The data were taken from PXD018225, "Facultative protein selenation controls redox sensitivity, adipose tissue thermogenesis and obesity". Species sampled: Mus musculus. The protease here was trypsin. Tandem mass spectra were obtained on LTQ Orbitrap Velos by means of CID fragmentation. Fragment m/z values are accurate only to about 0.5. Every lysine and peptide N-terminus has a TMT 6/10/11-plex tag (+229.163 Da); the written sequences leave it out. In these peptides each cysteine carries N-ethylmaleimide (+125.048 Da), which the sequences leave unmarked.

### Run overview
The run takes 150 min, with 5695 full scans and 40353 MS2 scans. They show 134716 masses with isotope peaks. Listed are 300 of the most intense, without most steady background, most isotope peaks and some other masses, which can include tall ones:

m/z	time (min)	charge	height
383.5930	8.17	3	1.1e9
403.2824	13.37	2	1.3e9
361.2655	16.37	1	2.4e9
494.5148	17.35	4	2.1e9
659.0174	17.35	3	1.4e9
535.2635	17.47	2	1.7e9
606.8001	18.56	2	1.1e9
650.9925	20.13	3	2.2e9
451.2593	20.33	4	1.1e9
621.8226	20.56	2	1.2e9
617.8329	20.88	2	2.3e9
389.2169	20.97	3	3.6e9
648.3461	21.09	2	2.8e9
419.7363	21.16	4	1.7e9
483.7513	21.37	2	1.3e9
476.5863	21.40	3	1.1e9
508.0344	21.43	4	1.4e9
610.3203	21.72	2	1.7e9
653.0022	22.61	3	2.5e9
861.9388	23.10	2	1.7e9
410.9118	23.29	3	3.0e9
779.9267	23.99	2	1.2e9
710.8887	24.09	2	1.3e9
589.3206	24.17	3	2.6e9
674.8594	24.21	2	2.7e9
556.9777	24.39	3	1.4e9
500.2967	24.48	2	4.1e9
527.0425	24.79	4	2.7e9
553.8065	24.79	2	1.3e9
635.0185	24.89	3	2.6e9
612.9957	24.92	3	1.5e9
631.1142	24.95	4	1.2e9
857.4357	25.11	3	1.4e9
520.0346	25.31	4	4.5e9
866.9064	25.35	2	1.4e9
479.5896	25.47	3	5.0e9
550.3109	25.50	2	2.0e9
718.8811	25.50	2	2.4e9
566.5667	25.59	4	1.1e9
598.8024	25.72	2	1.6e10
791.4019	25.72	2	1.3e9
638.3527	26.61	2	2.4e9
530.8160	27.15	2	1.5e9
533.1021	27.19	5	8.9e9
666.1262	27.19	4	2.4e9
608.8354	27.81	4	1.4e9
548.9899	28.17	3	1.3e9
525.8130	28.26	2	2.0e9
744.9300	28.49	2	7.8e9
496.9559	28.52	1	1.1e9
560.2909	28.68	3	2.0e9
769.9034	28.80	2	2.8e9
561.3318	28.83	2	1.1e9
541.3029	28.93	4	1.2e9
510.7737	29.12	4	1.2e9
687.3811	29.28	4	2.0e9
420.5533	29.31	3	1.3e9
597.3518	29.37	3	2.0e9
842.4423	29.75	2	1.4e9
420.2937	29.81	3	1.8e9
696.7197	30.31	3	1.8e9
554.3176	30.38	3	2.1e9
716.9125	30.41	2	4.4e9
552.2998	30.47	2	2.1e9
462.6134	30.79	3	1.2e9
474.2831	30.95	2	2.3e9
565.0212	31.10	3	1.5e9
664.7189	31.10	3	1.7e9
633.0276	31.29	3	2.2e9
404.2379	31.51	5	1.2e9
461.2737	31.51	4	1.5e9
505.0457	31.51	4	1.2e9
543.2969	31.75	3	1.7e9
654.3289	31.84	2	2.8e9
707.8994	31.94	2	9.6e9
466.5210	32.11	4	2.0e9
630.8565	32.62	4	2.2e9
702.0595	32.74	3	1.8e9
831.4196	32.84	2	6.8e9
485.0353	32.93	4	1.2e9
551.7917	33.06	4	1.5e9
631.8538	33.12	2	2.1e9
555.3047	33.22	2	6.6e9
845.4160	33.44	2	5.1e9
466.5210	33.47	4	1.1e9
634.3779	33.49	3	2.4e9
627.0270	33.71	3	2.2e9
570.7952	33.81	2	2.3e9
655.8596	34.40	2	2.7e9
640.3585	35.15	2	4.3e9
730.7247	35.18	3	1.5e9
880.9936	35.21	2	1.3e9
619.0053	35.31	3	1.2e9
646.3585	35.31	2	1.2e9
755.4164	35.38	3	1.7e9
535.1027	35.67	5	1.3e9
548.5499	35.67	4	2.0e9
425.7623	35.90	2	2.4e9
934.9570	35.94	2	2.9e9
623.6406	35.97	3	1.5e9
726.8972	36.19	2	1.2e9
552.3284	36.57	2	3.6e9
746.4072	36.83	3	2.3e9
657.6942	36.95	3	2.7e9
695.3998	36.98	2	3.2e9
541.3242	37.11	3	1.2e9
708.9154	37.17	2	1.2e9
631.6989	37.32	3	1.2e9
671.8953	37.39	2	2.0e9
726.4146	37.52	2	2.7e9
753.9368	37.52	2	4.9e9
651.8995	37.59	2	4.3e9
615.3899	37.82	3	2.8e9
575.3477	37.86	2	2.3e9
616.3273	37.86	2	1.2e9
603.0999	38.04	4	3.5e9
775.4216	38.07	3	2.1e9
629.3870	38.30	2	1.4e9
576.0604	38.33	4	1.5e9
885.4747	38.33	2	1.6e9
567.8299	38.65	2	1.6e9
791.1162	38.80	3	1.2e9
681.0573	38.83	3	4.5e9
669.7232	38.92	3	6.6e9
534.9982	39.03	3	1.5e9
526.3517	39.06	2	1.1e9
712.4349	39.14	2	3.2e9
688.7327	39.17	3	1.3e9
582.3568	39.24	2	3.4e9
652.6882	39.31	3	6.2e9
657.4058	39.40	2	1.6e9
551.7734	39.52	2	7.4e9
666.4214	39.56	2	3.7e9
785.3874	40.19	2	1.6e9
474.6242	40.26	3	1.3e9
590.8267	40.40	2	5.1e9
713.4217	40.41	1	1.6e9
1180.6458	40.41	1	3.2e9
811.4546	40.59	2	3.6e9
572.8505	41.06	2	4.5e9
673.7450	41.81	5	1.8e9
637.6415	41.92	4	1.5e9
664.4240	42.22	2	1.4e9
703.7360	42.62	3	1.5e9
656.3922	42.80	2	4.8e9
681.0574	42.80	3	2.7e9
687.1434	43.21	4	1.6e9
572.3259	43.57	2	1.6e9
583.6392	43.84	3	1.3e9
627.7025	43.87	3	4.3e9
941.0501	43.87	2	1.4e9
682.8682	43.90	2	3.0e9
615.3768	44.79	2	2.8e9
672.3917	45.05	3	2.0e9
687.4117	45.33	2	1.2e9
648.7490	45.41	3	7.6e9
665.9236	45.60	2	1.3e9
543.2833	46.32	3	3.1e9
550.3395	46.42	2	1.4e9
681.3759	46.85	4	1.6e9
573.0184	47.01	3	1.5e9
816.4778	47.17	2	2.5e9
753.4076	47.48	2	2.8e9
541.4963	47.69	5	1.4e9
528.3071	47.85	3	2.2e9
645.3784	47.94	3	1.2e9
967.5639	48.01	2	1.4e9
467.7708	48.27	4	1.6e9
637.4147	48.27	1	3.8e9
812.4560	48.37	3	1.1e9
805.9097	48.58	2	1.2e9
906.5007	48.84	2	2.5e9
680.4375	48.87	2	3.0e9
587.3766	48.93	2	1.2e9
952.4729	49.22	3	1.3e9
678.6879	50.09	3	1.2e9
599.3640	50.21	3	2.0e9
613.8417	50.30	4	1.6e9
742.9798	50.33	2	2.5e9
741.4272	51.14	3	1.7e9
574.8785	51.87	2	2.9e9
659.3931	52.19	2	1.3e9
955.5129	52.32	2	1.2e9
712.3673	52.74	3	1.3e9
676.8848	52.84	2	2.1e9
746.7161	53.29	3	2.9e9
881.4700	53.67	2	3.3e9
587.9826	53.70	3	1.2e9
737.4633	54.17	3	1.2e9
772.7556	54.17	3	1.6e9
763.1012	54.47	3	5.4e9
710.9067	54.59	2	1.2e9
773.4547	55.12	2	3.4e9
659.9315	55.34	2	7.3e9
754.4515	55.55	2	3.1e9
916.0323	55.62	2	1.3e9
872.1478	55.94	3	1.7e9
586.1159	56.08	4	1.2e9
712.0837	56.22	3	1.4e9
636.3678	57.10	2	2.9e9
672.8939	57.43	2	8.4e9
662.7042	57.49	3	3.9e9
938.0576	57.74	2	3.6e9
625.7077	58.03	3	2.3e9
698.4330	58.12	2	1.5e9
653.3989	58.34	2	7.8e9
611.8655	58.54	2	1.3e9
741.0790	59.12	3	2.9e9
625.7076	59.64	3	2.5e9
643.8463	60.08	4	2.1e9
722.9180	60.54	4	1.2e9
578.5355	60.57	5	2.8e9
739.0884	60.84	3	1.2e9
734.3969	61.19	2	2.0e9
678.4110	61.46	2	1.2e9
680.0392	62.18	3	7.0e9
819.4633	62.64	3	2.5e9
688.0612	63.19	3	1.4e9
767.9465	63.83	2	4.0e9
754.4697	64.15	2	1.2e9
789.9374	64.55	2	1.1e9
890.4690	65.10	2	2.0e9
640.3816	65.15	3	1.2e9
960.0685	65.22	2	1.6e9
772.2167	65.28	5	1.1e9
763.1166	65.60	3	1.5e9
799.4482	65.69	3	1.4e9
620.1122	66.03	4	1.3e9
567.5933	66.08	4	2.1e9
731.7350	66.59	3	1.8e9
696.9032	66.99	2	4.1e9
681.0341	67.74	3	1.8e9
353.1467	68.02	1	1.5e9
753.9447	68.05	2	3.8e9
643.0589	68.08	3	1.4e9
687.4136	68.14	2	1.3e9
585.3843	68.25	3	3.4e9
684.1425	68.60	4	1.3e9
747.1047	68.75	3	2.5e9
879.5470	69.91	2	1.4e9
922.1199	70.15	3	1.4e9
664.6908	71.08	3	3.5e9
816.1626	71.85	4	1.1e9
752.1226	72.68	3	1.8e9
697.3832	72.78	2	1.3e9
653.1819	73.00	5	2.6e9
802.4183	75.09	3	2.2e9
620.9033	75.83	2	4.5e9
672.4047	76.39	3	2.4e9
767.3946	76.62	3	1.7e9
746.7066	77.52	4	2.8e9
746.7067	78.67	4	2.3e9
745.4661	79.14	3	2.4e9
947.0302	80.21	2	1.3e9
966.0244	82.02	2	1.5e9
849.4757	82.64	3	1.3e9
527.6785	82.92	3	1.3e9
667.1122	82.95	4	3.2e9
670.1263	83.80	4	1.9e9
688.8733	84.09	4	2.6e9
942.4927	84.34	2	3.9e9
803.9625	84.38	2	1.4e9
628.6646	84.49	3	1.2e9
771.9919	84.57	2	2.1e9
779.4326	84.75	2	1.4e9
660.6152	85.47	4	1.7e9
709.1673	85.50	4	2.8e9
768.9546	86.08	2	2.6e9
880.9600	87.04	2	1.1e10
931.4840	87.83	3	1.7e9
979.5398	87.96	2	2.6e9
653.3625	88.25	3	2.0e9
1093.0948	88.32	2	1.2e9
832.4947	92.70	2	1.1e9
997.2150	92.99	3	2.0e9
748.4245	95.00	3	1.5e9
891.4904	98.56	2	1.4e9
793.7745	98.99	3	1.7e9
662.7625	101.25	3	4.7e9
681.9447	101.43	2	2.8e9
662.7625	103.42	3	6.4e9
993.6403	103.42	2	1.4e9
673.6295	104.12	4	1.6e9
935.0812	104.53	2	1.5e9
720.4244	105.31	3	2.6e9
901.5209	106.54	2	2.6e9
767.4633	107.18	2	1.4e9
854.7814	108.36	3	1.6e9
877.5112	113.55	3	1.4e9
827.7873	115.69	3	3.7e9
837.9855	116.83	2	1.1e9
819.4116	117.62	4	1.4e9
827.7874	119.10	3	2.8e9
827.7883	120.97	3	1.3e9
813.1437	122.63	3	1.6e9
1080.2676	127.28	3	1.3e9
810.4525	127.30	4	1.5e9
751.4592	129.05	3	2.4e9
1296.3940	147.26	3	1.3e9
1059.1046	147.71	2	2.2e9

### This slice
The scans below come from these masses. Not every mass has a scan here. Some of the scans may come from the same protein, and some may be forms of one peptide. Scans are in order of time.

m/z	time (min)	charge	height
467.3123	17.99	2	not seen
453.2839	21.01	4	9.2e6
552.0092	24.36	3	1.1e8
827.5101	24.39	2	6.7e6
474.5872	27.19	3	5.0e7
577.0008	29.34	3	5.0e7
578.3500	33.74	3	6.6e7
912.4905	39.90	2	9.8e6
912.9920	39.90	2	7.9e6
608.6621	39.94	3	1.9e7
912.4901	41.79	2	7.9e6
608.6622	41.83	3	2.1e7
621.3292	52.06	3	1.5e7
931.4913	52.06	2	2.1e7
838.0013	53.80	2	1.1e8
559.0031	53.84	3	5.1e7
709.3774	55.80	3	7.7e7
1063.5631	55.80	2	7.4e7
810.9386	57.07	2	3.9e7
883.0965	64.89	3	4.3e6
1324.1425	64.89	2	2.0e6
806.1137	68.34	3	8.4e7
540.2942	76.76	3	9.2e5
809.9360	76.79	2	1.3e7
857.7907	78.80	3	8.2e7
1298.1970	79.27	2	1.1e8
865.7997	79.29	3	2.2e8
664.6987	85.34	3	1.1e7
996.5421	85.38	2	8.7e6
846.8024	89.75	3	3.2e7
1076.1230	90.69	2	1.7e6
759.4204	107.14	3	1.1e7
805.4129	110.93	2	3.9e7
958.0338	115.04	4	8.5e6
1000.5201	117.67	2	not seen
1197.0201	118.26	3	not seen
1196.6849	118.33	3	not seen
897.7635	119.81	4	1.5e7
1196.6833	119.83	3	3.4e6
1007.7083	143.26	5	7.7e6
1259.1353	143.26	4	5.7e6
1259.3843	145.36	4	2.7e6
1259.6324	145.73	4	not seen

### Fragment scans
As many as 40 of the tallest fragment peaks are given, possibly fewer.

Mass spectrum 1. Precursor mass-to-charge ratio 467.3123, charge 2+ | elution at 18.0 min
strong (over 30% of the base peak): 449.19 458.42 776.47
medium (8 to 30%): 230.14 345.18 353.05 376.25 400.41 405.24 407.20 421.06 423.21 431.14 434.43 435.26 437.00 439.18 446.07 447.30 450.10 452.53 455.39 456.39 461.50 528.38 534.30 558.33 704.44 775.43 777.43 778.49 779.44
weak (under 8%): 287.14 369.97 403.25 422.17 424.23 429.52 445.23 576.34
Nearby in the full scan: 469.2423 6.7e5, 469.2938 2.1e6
Match: no confident match

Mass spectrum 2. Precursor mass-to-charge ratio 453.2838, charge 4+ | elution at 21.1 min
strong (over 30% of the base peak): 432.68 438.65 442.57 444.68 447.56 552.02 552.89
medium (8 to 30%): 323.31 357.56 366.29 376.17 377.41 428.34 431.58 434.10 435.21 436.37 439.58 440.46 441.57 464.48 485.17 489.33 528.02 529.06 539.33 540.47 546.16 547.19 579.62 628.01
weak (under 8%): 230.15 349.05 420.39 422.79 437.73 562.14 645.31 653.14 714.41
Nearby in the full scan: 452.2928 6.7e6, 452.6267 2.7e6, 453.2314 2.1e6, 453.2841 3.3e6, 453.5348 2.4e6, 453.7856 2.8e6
Match: RLGPTEGRPQLK - confident
Assignments: [(376.17, "y1"), (442.57, "b6²⁺"), (464.48, "y6²⁺"), (489.33, "y2"), (529.06, "y7²⁺"), (539.33, "b3-NH3"), (579.62, "y8²⁺"), (628.01, "y9²⁺"), (714.41, "y4")]

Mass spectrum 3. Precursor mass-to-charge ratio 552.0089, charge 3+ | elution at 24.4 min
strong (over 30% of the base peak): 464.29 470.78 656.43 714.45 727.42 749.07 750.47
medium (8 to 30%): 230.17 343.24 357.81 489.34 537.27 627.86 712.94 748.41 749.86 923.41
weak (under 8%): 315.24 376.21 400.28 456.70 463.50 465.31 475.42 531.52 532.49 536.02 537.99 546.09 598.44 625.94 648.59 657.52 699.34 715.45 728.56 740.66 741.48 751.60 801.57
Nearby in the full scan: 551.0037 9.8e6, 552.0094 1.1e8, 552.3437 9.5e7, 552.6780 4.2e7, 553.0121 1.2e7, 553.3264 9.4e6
Relative to scan 2, the neutral mass is about 156.10 Da lighter. Shared peaks include scan 2's y1, y2, y4, y6²⁺ and y9²⁺.
Match: LGPTEGRPQLK - confident
Assignments: [(315.24, "a1"), (343.24, "b1"), (357.81, "y4²⁺"), (376.21, "y1"), (400.28, "b2"), (464.29, "y6²⁺"), (470.78, "b7²⁺"), (489.34, "y2"), (598.44, "b4"), (627.86, "y9²⁺"), (656.43, "y10²⁺"), (714.45, "y4"), (715.45, "y4 isotope"), (727.42, "b5"), (728.56, "b5 isotope")]

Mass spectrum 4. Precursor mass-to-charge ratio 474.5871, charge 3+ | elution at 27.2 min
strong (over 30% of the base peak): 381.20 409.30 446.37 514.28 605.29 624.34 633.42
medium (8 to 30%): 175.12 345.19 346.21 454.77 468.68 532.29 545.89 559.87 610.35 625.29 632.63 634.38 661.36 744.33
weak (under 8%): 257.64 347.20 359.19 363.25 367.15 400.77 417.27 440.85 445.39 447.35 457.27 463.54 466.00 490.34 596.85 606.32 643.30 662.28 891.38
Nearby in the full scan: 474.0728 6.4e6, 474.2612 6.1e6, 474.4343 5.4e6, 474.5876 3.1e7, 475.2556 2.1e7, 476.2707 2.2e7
Match: EMDRFPLER - confident
Assignments: [(175.12, "y1"), (257.64, "y4²⁺"), (359.19, "b1"), (381.20, "b4²⁺"), (409.30, "y6²⁺"), (417.27, "y3"), (454.77, "b5²⁺"), (468.68, "prec-H2O³⁺"), (490.34, "b2"), (514.28, "y4"), (532.29, "y8²⁺"), (559.87, "b7²⁺"), (605.29, "b3"), (606.32, "b3 isotope"), (624.34, "b8²⁺"), (661.36, "y5"), (662.28, "y5 isotope"), (744.33, "b4-NH3"), (891.38, "b5-NH3")]

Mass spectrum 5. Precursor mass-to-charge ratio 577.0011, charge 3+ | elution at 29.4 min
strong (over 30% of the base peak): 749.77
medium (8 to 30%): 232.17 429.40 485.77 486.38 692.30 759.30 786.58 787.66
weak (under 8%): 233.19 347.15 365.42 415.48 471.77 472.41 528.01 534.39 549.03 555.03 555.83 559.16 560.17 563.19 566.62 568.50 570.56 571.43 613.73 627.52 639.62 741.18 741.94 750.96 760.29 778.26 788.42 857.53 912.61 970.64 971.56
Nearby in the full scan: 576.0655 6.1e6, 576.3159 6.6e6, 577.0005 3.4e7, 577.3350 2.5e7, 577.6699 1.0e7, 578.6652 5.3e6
Match: KAAQLPWEDGR - confident
Assignments: [(232.17, "y2"), (347.15, "y3"), (365.42, "b3²⁺"), (429.40, "b4²⁺"), (485.77, "b5²⁺"), (534.39, "b6²⁺"), (627.52, "b7²⁺"), (692.30, "b8²⁺"), (749.77, "b9²⁺"), (759.30, "y6"), (857.53, "b4"), (970.64, "b5")]

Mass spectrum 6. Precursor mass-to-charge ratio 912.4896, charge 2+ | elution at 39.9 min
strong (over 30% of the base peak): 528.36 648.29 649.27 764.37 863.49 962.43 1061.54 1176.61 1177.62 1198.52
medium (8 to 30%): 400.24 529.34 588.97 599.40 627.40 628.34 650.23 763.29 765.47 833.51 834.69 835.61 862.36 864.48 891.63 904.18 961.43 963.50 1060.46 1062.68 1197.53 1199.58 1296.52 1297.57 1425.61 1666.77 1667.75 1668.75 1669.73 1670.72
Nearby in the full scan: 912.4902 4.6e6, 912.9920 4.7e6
Match: GLQVHVVVDACSSR - confident
Assignments: [(400.24, "b2"), (528.36, "b3"), (529.34, "b3 isotope"), (588.97, "b9²⁺"), (599.40, "a4 or y10²⁺"), (627.40, "b4"), (628.34, "b4 isotope"), (648.29, "y5"), (649.27, "y5 isotope"), (763.29, "y6"), (764.37, "b5"), (835.61, "a6"), (862.36, "y7"), (863.49, "b6"), (864.48, "b6 isotope"), (961.43, "y8"), (962.43, "b7"), (963.50, "b7 isotope"), (1060.46, "y9"), (1061.54, "b8"), (1062.68, "b8 isotope"), (1176.61, "b9"), (1197.53, "y10"), (1296.52, "y11")]

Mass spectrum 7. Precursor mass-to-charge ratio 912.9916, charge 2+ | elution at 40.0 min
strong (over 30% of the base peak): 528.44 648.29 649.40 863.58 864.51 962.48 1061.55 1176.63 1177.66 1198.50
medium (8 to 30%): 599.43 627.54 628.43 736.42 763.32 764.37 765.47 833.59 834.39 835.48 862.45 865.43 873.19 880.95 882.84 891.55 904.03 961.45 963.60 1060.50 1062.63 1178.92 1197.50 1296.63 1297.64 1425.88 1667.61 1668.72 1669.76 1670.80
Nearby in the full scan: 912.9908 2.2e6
Match: GLQVHVVVDACSSR picked at isotope +1 - confident
Assignments: [(528.44, "b3"), (599.43, "a4 or y10²⁺"), (627.54, "b4"), (628.43, "b4 isotope"), (648.29, "y5"), (649.40, "y5 isotope"), (736.42, "a5"), (763.32, "y6"), (764.37, "b5"), (835.48, "a6"), (862.45, "y7"), (863.58, "b6"), (961.45, "y8"), (962.48, "b7"), (963.60, "b7 isotope"), (1060.50, "y9"), (1061.55, "b8"), (1062.63, "b8 isotope"), (1176.63, "b9"), (1197.50, "y10"), (1296.63, "y11")]

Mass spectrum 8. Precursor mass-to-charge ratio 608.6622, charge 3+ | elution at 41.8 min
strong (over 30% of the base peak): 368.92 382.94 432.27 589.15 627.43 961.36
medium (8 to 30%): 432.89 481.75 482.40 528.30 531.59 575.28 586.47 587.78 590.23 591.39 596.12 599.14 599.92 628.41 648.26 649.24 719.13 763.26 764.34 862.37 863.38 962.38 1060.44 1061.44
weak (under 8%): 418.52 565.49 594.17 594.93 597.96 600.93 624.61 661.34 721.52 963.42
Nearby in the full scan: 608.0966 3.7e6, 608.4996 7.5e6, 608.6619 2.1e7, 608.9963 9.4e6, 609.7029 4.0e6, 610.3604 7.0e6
The same neutral mass as scan 6, at another charge, but 2 min later. Recurring here: scan 6's b3, b4, b9²⁺, y5, y6, y7, y8 and y9.
Match: GLQVHVVVDACSSR - confident
Assignments: [(382.94, "b5²⁺"), (528.30, "b3"), (531.59, "b8²⁺"), (589.15, "b9²⁺"), (599.14, "y10²⁺"), (624.61, "b10²⁺"), (627.43, "b4"), (628.41, "b4 isotope"), (648.26, "y5"), (763.26, "y6"), (862.37, "y7"), (961.36, "y8"), (962.38, "y8 isotope"), (1060.44, "y9"), (1061.44, "y9 isotope")]

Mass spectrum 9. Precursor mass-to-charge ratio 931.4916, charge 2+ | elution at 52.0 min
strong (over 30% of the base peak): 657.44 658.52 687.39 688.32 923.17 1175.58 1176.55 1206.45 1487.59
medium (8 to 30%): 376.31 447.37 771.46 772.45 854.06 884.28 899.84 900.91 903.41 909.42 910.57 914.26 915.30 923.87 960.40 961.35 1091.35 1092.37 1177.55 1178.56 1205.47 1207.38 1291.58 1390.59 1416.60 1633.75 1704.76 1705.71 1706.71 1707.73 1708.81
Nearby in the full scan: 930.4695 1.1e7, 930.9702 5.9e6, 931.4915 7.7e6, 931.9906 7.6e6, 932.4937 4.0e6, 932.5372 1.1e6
Match: GGNNDSWMNPLAK - confident
Assignments: [(376.31, "y1"), (447.37, "y2"), (657.44, "y4"), (687.39, "b5"), (688.32, "b5 isotope"), (771.46, "y5"), (960.40, "b7"), (1091.35, "b8"), (1175.58, "y8"), (1205.47, "b9")]

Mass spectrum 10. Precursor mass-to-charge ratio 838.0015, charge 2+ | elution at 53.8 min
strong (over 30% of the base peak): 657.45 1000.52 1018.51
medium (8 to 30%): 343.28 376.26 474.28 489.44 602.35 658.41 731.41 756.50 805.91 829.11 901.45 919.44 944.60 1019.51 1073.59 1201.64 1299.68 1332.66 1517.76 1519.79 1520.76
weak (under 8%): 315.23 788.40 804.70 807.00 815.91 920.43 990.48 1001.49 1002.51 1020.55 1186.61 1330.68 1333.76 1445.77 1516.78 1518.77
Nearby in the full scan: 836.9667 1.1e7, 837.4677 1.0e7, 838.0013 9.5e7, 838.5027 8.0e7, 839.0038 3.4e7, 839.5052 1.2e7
Match: IMQETSVPALK - confident
Assignments: [(315.23, "a1"), (343.28, "b1"), (376.26, "y1"), (474.28, "b2"), (489.44, "y2"), (602.35, "b3"), (657.45, "y4"), (658.41, "y4 isotope"), (731.41, "b4"), (756.50, "y5"), (829.11, "prec-H2O²⁺"), (901.45, "b6-H2O"), (919.44, "b6"), (920.43, "b6 isotope"), (944.60, "y7"), (990.48, "a7"), (1000.52, "b7-H2O"), (1018.51, "b7"), (1019.51, "b7 isotope"), (1073.59, "y8"), (1186.61, "b9"), (1201.64, "y9"), (1299.68, "b10"), (1332.66, "y10"), (1333.76, "y10 isotope")]

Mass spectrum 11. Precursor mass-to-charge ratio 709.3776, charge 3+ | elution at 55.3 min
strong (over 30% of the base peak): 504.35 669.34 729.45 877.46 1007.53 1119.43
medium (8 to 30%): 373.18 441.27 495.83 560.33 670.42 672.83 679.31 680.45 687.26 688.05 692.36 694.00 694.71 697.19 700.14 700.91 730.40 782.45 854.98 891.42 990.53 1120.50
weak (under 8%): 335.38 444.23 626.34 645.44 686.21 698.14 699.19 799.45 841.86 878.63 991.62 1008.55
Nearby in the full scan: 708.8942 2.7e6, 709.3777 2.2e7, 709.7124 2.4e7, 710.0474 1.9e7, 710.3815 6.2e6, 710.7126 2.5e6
Match: SQSFPDVEPQLPQAPTR - confident
Assignments: [(335.38, "y6²⁺"), (373.18, "y3"), (444.23, "y4"), (504.35, "y9²⁺ or a3"), (669.34, "y6"), (670.42, "y6 isotope"), (672.83, "b10²⁺"), (679.31, "b4"), (680.45, "b4 isotope"), (729.45, "b11²⁺"), (782.45, "y7"), (877.46, "b14²⁺"), (891.42, "b6"), (990.53, "b7"), (991.62, "b7 isotope"), (1007.53, "y9"), (1008.55, "y9 isotope"), (1119.43, "b8"), (1120.50, "b8 isotope")]

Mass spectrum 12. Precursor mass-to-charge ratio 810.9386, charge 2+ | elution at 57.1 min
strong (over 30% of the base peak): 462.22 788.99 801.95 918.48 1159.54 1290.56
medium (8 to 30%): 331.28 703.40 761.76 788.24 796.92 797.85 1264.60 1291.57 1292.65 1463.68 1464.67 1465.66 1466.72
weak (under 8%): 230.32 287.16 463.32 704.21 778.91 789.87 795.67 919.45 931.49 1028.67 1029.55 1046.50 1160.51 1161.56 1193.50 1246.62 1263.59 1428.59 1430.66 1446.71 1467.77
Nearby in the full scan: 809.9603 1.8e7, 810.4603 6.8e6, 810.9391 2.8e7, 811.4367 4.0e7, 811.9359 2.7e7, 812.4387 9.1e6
Match: TPFQPMLDSSIR - confident
Assignments: [(331.28, "b1"), (462.22, "y4"), (463.32, "y4 isotope"), (703.40, "b4"), (704.21, "b4 isotope"), (801.95, "prec-H2O²⁺"), (918.48, "y8"), (919.45, "y8 isotope"), (931.49, "b6"), (1046.50, "y9"), (1159.54, "b8"), (1160.51, "b8 isotope"), (1193.50, "y10"), (1246.62, "b9"), (1290.56, "y11"), (1291.57, "y11 isotope"), (1428.59, "b11-H2O"), (1446.71, "b11")]

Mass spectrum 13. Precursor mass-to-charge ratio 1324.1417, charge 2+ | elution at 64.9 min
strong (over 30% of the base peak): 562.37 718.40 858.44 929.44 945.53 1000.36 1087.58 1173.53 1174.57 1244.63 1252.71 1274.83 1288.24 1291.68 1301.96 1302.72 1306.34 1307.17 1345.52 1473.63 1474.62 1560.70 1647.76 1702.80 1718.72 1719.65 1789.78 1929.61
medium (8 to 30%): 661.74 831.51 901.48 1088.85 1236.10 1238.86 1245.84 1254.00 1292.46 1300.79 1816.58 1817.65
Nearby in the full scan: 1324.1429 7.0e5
Match: GSQCQAASSGNECNLGVWK - confident
Assignments: [(562.37, "y2"), (718.40, "y4"), (831.51, "y5"), (858.44, "b5"), (901.48, "a6"), (929.44, "b6"), (945.53, "y6"), (1000.36, "b7"), (1087.58, "b8"), (1173.53, "y7"), (1302.72, "y8"), (1345.52, "b11"), (1473.63, "y10"), (1474.62, "b12"), (1560.70, "y11"), (1647.76, "y12"), (1702.80, "b13"), (1718.72, "y13"), (1719.65, "y13 isotope"), (1789.78, "y14"), (1816.58, "b14"), (1817.65, "b14 isotope"), (1929.61, "b15")]

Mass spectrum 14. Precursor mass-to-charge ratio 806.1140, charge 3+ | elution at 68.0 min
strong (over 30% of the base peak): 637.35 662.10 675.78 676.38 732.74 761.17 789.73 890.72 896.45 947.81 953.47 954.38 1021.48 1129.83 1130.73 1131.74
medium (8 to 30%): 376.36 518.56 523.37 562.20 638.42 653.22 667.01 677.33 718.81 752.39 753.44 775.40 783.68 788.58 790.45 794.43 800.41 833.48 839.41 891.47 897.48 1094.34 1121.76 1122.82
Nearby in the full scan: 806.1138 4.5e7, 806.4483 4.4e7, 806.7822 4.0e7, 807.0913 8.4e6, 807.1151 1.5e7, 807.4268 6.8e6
Match: SKLTFSCLGGSDNFK - confident
Assignments: [(376.36, "y1"), (518.56, "b5²⁺"), (523.37, "y2"), (562.20, "b6²⁺"), (637.35, "y3"), (638.42, "y3 isotope"), (667.01, "b7-H2O²⁺"), (675.78, "b7²⁺"), (732.74, "b8²⁺"), (752.39, "y4"), (753.44, "y4 isotope"), (761.17, "b9²⁺"), (789.73, "b10²⁺"), (800.41, "prec-H2O³⁺"), (839.41, "y5"), (890.72, "b12²⁺"), (896.45, "y6"), (897.48, "y6 isotope"), (947.81, "b13²⁺"), (953.47, "y7"), (954.38, "y7 isotope"), (1021.48, "b14²⁺"), (1122.82, "b6")]

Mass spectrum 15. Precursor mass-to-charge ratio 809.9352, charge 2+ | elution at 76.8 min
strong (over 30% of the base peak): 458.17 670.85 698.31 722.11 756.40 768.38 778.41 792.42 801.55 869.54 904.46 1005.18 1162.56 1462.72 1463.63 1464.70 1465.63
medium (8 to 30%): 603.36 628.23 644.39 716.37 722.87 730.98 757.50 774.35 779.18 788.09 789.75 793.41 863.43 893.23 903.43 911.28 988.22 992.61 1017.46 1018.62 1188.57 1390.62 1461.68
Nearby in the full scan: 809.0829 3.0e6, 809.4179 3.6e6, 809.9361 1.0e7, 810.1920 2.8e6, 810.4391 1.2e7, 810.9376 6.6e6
Match: CGLQFLGNVASR - fairly confident
Assignments: [(458.17, "b1"), (603.36, "y6"), (628.23, "b3"), (716.37, "y7"), (756.40, "b4"), (757.50, "b4 isotope"), (863.43, "y8"), (903.43, "b5")]

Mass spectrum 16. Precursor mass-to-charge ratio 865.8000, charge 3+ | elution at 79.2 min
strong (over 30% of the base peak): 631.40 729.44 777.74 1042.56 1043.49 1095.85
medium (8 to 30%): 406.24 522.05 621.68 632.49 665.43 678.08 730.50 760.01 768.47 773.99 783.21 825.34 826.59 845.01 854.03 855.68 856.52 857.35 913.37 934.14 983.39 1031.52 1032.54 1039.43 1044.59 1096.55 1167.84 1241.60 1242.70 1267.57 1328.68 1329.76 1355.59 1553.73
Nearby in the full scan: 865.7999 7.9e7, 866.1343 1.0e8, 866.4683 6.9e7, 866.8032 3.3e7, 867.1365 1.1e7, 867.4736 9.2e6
Match: SQSVPGAWPGASPLSSQPLLGSSR - confident
Assignments: [(406.24, "y4"), (621.68, "y12²⁺"), (631.40, "b4"), (678.08, "b12²⁺"), (729.44, "y7"), (730.50, "y7 isotope"), (768.47, "y16-H2O²⁺ or b6-NH3"), (773.99, "b14-H2O²⁺"), (777.74, "y16²⁺"), (783.21, "b14²⁺"), (856.52, "b7"), (857.35, "y8"), (934.14, "b17²⁺"), (983.39, "y20²⁺"), (1031.52, "y10"), (1039.43, "b19²⁺"), (1042.56, "b8"), (1043.49, "b8 isotope"), (1095.85, "b20²⁺"), (1167.84, "b22²⁺"), (1241.60, "y12"), (1267.57, "b11"), (1328.68, "y13"), (1329.76, "y13 isotope"), (1553.73, "y16")]

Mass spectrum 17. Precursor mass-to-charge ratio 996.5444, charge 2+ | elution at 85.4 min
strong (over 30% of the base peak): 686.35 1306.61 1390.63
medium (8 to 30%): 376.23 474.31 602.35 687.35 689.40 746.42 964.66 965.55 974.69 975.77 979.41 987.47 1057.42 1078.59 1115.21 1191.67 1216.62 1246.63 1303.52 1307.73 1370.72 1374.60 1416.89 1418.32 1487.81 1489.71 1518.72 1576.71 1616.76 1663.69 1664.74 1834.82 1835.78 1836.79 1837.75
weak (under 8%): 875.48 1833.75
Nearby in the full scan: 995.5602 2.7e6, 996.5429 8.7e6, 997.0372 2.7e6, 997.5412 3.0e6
Match: VSSVSSCLEQLEK - confident
Assignments: [(376.23, "y1"), (602.35, "b4"), (689.40, "b5"), (746.42, "y4"), (875.48, "y5"), (987.47, "prec-H2O²⁺"), (1216.62, "y7"), (1246.63, "b9"), (1303.52, "y8"), (1374.60, "b10"), (1390.63, "y9"), (1487.81, "b11"), (1489.71, "y10"), (1576.71, "y11"), (1616.76, "b12"), (1663.69, "y12"), (1664.74, "y12 isotope")]

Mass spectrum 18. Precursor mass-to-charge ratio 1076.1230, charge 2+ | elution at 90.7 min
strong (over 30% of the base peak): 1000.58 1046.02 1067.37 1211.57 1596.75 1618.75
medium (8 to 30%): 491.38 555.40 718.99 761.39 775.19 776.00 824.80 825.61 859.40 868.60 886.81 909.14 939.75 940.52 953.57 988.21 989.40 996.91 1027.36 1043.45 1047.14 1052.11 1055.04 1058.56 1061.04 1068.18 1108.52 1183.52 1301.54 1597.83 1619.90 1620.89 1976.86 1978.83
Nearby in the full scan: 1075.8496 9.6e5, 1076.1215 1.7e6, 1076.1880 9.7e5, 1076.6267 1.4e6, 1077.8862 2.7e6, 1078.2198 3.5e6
Match: FRPSIAYFPQIVSVAAR - confident
Assignments: [(718.99, "b10²⁺"), (761.39, "y14²⁺"), (824.80, "b12²⁺"), (868.60, "b13²⁺"), (940.52, "y9"), (953.57, "b15²⁺"), (1067.37, "prec-H2O²⁺"), (1183.52, "a8"), (1211.57, "b8"), (1618.75, "y15"), (1619.90, "y15 isotope"), (1620.89, "a12"), (1976.86, "b16")]

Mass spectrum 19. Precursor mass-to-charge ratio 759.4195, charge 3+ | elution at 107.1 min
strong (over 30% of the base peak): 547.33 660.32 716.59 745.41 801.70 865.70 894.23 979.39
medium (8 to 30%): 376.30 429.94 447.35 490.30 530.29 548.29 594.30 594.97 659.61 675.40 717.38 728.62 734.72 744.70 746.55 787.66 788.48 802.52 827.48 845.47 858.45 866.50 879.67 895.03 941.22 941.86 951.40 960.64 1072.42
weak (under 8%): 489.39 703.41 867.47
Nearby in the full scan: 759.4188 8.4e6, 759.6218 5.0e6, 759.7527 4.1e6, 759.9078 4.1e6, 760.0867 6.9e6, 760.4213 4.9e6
Match: HGMEATFLAMLGLQGNK - confident
Assignments: [(376.30, "y1"), (490.30, "y2"), (530.29, "y3-NH3"), (547.33, "y3"), (548.29, "y3 isotope"), (594.30, "b9²⁺"), (660.32, "b10²⁺"), (675.40, "y4"), (716.59, "b11²⁺"), (788.48, "y5"), (801.70, "b13²⁺"), (827.48, "y6-H2O"), (845.47, "y6"), (865.70, "b14²⁺"), (894.23, "b15²⁺"), (951.40, "b16²⁺")]

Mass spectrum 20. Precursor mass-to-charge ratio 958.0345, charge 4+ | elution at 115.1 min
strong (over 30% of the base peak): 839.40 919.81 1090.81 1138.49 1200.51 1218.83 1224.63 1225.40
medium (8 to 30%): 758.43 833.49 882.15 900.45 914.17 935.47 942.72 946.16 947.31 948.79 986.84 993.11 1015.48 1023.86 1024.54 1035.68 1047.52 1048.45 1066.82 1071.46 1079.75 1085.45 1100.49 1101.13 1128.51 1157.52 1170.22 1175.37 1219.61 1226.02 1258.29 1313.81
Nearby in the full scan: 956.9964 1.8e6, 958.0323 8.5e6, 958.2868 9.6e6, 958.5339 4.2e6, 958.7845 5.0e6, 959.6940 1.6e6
Match: WLTQIAELEKEQGSLATVAAQREEELSALR picked at isotope +1 - confident
Assignments: [(758.43, "b4"), (839.40, "y21³⁺"), (919.81, "y23³⁺"), (986.84, "y25³⁺"), (993.11, "b13²⁺"), (1015.48, "y19²⁺"), (1024.54, "y26³⁺"), (1071.46, "b7"), (1079.75, "y20²⁺"), (1090.81, "b25³⁺"), (1128.51, "b16²⁺ or b26³⁺"), (1138.49, "y29³⁺"), (1218.83, "b29³⁺"), (1258.29, "y21²⁺"), (1313.81, "b9")]

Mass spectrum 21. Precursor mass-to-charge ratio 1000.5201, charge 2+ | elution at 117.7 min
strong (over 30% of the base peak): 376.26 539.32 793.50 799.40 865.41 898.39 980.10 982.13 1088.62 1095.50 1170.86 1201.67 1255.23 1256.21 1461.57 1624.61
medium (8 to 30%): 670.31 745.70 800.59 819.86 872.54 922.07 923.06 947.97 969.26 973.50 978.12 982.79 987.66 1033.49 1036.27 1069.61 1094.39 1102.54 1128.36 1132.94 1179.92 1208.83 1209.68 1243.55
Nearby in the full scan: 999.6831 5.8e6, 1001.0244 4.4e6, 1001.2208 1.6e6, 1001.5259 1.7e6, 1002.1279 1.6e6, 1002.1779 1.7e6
Match: none found

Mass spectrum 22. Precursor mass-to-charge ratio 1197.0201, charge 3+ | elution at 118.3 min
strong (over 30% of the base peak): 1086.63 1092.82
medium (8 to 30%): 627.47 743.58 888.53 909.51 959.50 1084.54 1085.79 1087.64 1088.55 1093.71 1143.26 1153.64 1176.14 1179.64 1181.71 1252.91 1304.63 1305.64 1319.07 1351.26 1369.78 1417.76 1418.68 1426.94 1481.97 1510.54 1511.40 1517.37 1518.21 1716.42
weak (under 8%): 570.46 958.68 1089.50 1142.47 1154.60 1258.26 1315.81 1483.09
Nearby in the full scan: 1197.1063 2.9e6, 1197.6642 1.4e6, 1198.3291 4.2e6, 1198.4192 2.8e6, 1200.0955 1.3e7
Match: VLIFQEESEIPASVFVKEPVPSAAEGK picked at isotope +1 - fairly confident
Assignments: [(888.53, "y7"), (909.51, "y13²⁺"), (958.68, "y14²⁺"), (959.50, "b6"), (1084.54, "y9"), (1086.63, "y17²⁺"), (1088.55, "b7"), (1089.50, "b7 isotope"), (1142.47, "y18²⁺"), (1179.64, "b17-NH3²⁺ or b17-H2O²⁺"), (1252.91, "b18²⁺"), (1304.63, "b9"), (1305.64, "b9 isotope"), (1351.26, "b20²⁺"), (1417.76, "b10"), (1418.68, "b10 isotope"), (1517.37, "y24²⁺")]

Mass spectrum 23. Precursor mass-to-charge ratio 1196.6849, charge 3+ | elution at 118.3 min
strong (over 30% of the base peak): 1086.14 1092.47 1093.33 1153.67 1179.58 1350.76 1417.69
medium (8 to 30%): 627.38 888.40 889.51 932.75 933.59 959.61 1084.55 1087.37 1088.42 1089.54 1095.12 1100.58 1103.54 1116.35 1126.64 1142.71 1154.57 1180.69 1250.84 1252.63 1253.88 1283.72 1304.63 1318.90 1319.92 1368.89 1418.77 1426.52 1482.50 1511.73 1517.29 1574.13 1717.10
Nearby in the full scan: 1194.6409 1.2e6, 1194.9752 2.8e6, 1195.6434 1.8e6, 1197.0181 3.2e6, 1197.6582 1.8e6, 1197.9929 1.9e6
Match: VLIFQEESEIPASVFVKEPVPSAAEGK - fairly confident
Assignments: [(888.40, "y7"), (889.51, "y7 isotope"), (959.61, "b6"), (1084.55, "y9"), (1086.14, "y17²⁺"), (1142.71, "y18²⁺"), (1179.58, "b17-H2O²⁺ or b17-NH3²⁺"), (1250.84, "y20²⁺"), (1252.63, "b18²⁺"), (1304.63, "b9"), (1350.76, "b20²⁺"), (1417.69, "b10"), (1418.77, "b10 isotope"), (1517.29, "y24²⁺"), (1574.13, "y25²⁺")]

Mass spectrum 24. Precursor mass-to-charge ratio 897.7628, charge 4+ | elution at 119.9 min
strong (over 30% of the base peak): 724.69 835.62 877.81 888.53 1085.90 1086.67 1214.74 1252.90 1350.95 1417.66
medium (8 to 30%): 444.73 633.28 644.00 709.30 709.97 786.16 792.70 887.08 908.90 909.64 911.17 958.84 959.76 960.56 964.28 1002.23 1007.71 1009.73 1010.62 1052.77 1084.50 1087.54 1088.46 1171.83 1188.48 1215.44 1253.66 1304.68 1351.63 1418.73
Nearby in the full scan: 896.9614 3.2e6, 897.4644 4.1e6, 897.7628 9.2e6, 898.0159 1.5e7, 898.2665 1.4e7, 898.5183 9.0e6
The same neutral mass as scan 23, at another charge, but 2 min later. The peaks in common include that scan's b9, b10, b18²⁺, b20²⁺, y7, y9 and y17²⁺.
Match: VLIFQEESEIPASVFVKEPVPSAAEGK - confident
Assignments: [(444.73, "y7²⁺"), (633.28, "y4"), (709.30, "b10²⁺"), (724.69, "y17³⁺"), (786.16, "y11²⁺"), (835.62, "y12²⁺"), (888.53, "y7"), (908.90, "y13²⁺"), (958.84, "y14²⁺"), (959.76, "b15²⁺ or b6"), (1002.23, "y15²⁺"), (1009.73, "b16²⁺"), (1084.50, "y9"), (1085.90, "y17²⁺"), (1188.48, "b17²⁺"), (1252.90, "b18²⁺"), (1304.68, "b9"), (1350.95, "b20²⁺"), (1417.66, "b10"), (1418.73, "b10 isotope")]

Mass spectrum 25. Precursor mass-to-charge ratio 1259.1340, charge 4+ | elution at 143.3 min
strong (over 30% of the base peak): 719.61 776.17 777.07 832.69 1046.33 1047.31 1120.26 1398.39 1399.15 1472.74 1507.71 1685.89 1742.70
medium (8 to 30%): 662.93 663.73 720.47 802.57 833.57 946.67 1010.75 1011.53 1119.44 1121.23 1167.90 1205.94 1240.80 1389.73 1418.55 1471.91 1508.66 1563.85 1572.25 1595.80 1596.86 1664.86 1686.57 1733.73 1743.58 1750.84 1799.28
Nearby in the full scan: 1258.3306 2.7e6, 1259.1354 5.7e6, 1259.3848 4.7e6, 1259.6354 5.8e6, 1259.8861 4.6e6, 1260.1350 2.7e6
Match: NTKPPLSQLLICQAFPAVAQCTLHTDDNATMQNGGECLR picked at isotope +1 - leaning / NTKPPLSQLLICQAFPAVAQCTLHTDDNATMQN(deam)GGECLR - doubtful
Assignments (best match): [(662.93, "b8²⁺"), (719.61, "b9²⁺"), (776.17, "b10²⁺"), (802.57, "b3"), (832.69, "b11²⁺"), (946.67, "b12²⁺"), (1010.75, "b13²⁺"), (1046.33, "b14²⁺"), (1205.94, "b27³⁺"), (1398.39, "y24²⁺"), (1418.55, "y12"), (1471.91, "y25²⁺"), (1563.85, "y38³⁺"), (1750.84, "b26²⁺"), (1799.28, "b27-H2O²⁺ or b27-NH3²⁺")]

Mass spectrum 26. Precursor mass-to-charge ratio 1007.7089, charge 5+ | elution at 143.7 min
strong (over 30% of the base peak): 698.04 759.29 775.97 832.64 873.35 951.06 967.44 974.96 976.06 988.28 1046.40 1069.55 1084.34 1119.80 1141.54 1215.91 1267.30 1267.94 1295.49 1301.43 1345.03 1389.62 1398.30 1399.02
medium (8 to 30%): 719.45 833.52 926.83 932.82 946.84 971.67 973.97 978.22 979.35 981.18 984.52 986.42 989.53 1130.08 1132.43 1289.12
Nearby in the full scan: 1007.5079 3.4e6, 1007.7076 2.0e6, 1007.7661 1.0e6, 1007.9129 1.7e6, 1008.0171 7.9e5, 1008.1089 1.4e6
Match: NTKPPLSQLLICQAFPAVAQCTLHTDDNATMQNGGECLR picked at isotope +2 - fairly confident
Assignments: [(719.45, "b9²⁺"), (759.29, "y6"), (775.97, "b10²⁺"), (832.64, "b11²⁺"), (873.35, "y7"), (932.82, "y24³⁺"), (946.84, "b12²⁺"), (984.52, "y8-NH3"), (1046.40, "b14²⁺"), (1119.80, "b15²⁺"), (1132.43, "y9"), (1289.12, "b19²⁺"), (1345.03, "b31³⁺"), (1398.30, "y24²⁺")]

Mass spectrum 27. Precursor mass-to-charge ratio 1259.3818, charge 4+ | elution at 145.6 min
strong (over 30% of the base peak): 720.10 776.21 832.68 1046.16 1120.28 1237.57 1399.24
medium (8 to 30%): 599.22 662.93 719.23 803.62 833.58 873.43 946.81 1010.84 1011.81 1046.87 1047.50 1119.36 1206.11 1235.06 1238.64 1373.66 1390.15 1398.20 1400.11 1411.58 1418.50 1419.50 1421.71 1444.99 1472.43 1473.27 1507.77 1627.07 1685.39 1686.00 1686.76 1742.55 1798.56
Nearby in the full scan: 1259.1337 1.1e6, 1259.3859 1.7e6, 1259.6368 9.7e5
Match: NTKPPLSQLLICQAFPAVAQCTLHTDDNATMQNGGECLR picked at isotope +2 - tentative / NTKPPLSQLLICQAFPAVAQCTLHTDDN(deam)ATMQNGGECLR picked at isotope +1 - doubtful / N(deam)TKPPLSQLLICQAFPAVAQCTLHTDDNATMQNGGECLR picked at isotope +1 - doubtful / NTKPPLSQLLICQAFPAVAQCTLHTDDNATMQN(deam)GGECLR picked at isotope +1 - doubtful
Assignments (best match): [(599.22, "b7²⁺"), (662.93, "b8²⁺"), (776.21, "b10²⁺"), (832.68, "b11²⁺"), (873.43, "y7"), (946.81, "b12²⁺"), (1010.84, "b13²⁺"), (1046.16, "b14²⁺"), (1398.20, "y24²⁺"), (1418.50, "y12"), (1419.50, "y12 isotope"), (1685.39, "y28²⁺"), (1798.56, "y30²⁺")]

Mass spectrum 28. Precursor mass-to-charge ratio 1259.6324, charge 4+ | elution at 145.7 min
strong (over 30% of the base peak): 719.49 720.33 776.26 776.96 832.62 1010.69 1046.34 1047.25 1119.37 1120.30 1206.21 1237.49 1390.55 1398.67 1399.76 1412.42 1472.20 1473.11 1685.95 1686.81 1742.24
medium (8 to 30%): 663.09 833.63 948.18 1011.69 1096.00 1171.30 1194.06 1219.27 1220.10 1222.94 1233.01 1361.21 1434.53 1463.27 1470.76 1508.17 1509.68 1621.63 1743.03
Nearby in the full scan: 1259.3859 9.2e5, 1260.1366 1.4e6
Match: NTKPPLSQLLICQAFPAVAQCTLHTDDNATMQN(deam)GGECLR picked at isotope +2 - tentative / NTKPPLSQLLICQAFPAVAQCTLHTDDN(deam)ATMQNGGECLR picked at isotope +2 - doubtful
Assignments (best match): [(663.09, "b8²⁺"), (719.49, "b9²⁺"), (776.26, "b10²⁺"), (832.62, "b11²⁺"), (1010.69, "b13²⁺"), (1046.34, "b14²⁺"), (1237.49, "y31³⁺"), (1398.67, "y24²⁺"), (1463.27, "y25-H2O²⁺"), (1472.20, "y25²⁺"), (1685.95, "y28²⁺"), (1742.24, "y29²⁺")]

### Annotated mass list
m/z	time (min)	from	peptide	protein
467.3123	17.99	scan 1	unassigned	-
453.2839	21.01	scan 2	RLGPTEGRPQLK	Mrps12
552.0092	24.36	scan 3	LGPTEGRPQLK	Mrps12
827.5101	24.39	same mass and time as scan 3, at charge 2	LGPTEGRPQLK	Mrps12
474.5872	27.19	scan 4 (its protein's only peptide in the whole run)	EMDRFPLER	Mical2 (rests on one peptide)
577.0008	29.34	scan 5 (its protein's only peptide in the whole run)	KAAQLPWEDGR	B4galt7 (rests on one peptide)
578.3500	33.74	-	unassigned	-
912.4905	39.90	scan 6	GLQVHVVVDACSSR	Isoc2a
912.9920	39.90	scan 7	GLQVHVVVDACSSR picked at isotope +1	Isoc2a
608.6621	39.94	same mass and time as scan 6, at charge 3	GLQVHVVVDACSSR	Isoc2a
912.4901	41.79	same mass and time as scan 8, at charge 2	GLQVHVVVDACSSR	Isoc2a
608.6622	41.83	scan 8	GLQVHVVVDACSSR	Isoc2a
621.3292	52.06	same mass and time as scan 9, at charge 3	GGNNDSWMNPLAK	Tnrc6b
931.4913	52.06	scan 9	GGNNDSWMNPLAK	Tnrc6b
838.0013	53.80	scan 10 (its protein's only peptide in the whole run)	IMQETSVPALK	Nufip2 (rests on one peptide)
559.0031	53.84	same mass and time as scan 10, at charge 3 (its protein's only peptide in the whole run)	IMQETSVPALK	Nufip2 (rests on one peptide)
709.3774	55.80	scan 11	SQSFPDVEPQLPQAPTR	Tns1
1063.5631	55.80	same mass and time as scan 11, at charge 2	SQSFPDVEPQLPQAPTR	Tns1
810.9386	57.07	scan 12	TPFQPMLDSSIR	Tns1
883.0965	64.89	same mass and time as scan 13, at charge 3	GSQCQAASSGNECNLGVWK	Tnrc6b
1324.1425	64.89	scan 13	GSQCQAASSGNECNLGVWK	Tnrc6b
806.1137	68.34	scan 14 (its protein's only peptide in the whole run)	SKLTFSCLGGSDNFK	Ptges3 (rests on one peptide)
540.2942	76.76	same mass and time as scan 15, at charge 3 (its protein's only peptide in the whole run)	CGLQFLGNVASR	Atxn10 (rests on one peptide)
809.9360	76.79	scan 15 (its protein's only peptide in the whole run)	CGLQFLGNVASR	Atxn10 (rests on one peptide)
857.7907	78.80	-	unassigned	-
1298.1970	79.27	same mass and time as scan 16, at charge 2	SQSVPGAWPGASPLSSQPLLGSSR	Tns1
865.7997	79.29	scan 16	SQSVPGAWPGASPLSSQPLLGSSR	Tns1
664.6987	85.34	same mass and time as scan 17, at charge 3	VSSVSSCLEQLEK	Hip1
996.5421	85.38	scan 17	VSSVSSCLEQLEK	Hip1
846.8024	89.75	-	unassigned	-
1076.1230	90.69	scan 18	FRPSIAYFPQIVSVAAR	Isoc2a
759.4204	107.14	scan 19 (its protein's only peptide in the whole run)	HGMEATFLAMLGLQGNK	Acod1 (rests on one peptide)
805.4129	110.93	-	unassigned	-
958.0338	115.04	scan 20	WLTQIAELEKEQGSLATVAAQREEELSALR picked at isotope +1	Hip1
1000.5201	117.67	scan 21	unassigned	-
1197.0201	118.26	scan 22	VLIFQEESEIPASVFVKEPVPSAAEGK picked at isotope +1	Cavin2
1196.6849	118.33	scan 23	VLIFQEESEIPASVFVKEPVPSAAEGK	Cavin2
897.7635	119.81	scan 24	VLIFQEESEIPASVFVKEPVPSAAEGK	Cavin2
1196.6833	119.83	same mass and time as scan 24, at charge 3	VLIFQEESEIPASVFVKEPVPSAAEGK	Cavin2
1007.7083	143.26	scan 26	NTKPPLSQLLICQAFPAVAQCTLHTDDNATMQNGGECLR picked at isotope +2	Ipo9
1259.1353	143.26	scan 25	NTKPPLSQLLICQAFPAVAQCTLHTDDNATMQNGGECLR picked at isotope +1 (modification uncertain)	Ipo9
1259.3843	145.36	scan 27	NTKPPLSQLLICQAFPAVAQCTLHTDDNATMQNGGECLR picked at isotope +2 (only a guess)	Ipo9, if the peptide is right
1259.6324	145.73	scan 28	NTKPPLSQLLICQAFPAVAQCTLHTDDNATMQN(deam)GGECLR picked at isotope +2 (only a guess)	Ipo9, if the peptide is right

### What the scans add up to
- Scans 2 and 3: 2 peptides of Small ribosomal subunit protein uS12m (Mrps12, O35680). These scans cover residues 48-59 of its 139 residues.
- Scans 6, 7, 8 and 18: 2 peptides of Isochorismatase domain-containing protein 2A (Isoc2a, P85094). These scans cover residues 27-43 and 126-139 of its 206 residues.
- Scans 9 and 13: 2 peptides of Trinucleotide repeat-containing gene 6B protein (Tnrc6b, Q8BKI2). These scans cover residues 279-297 and 1086-1098 of its 1810 residues.
- Scans 11, 12 and 16: 3 peptides of Tensin-1 (Tns1, E9Q0S6). These scans cover residues 790-806, 897-920 and 1260-1271 of its 1888 residues.
- Scans 17 and 20: 2 peptides of Huntingtin-interacting protein 1 (Hip1, Q8VD75). These scans cover residues 558-587 and 653-665 of its 1029 residues.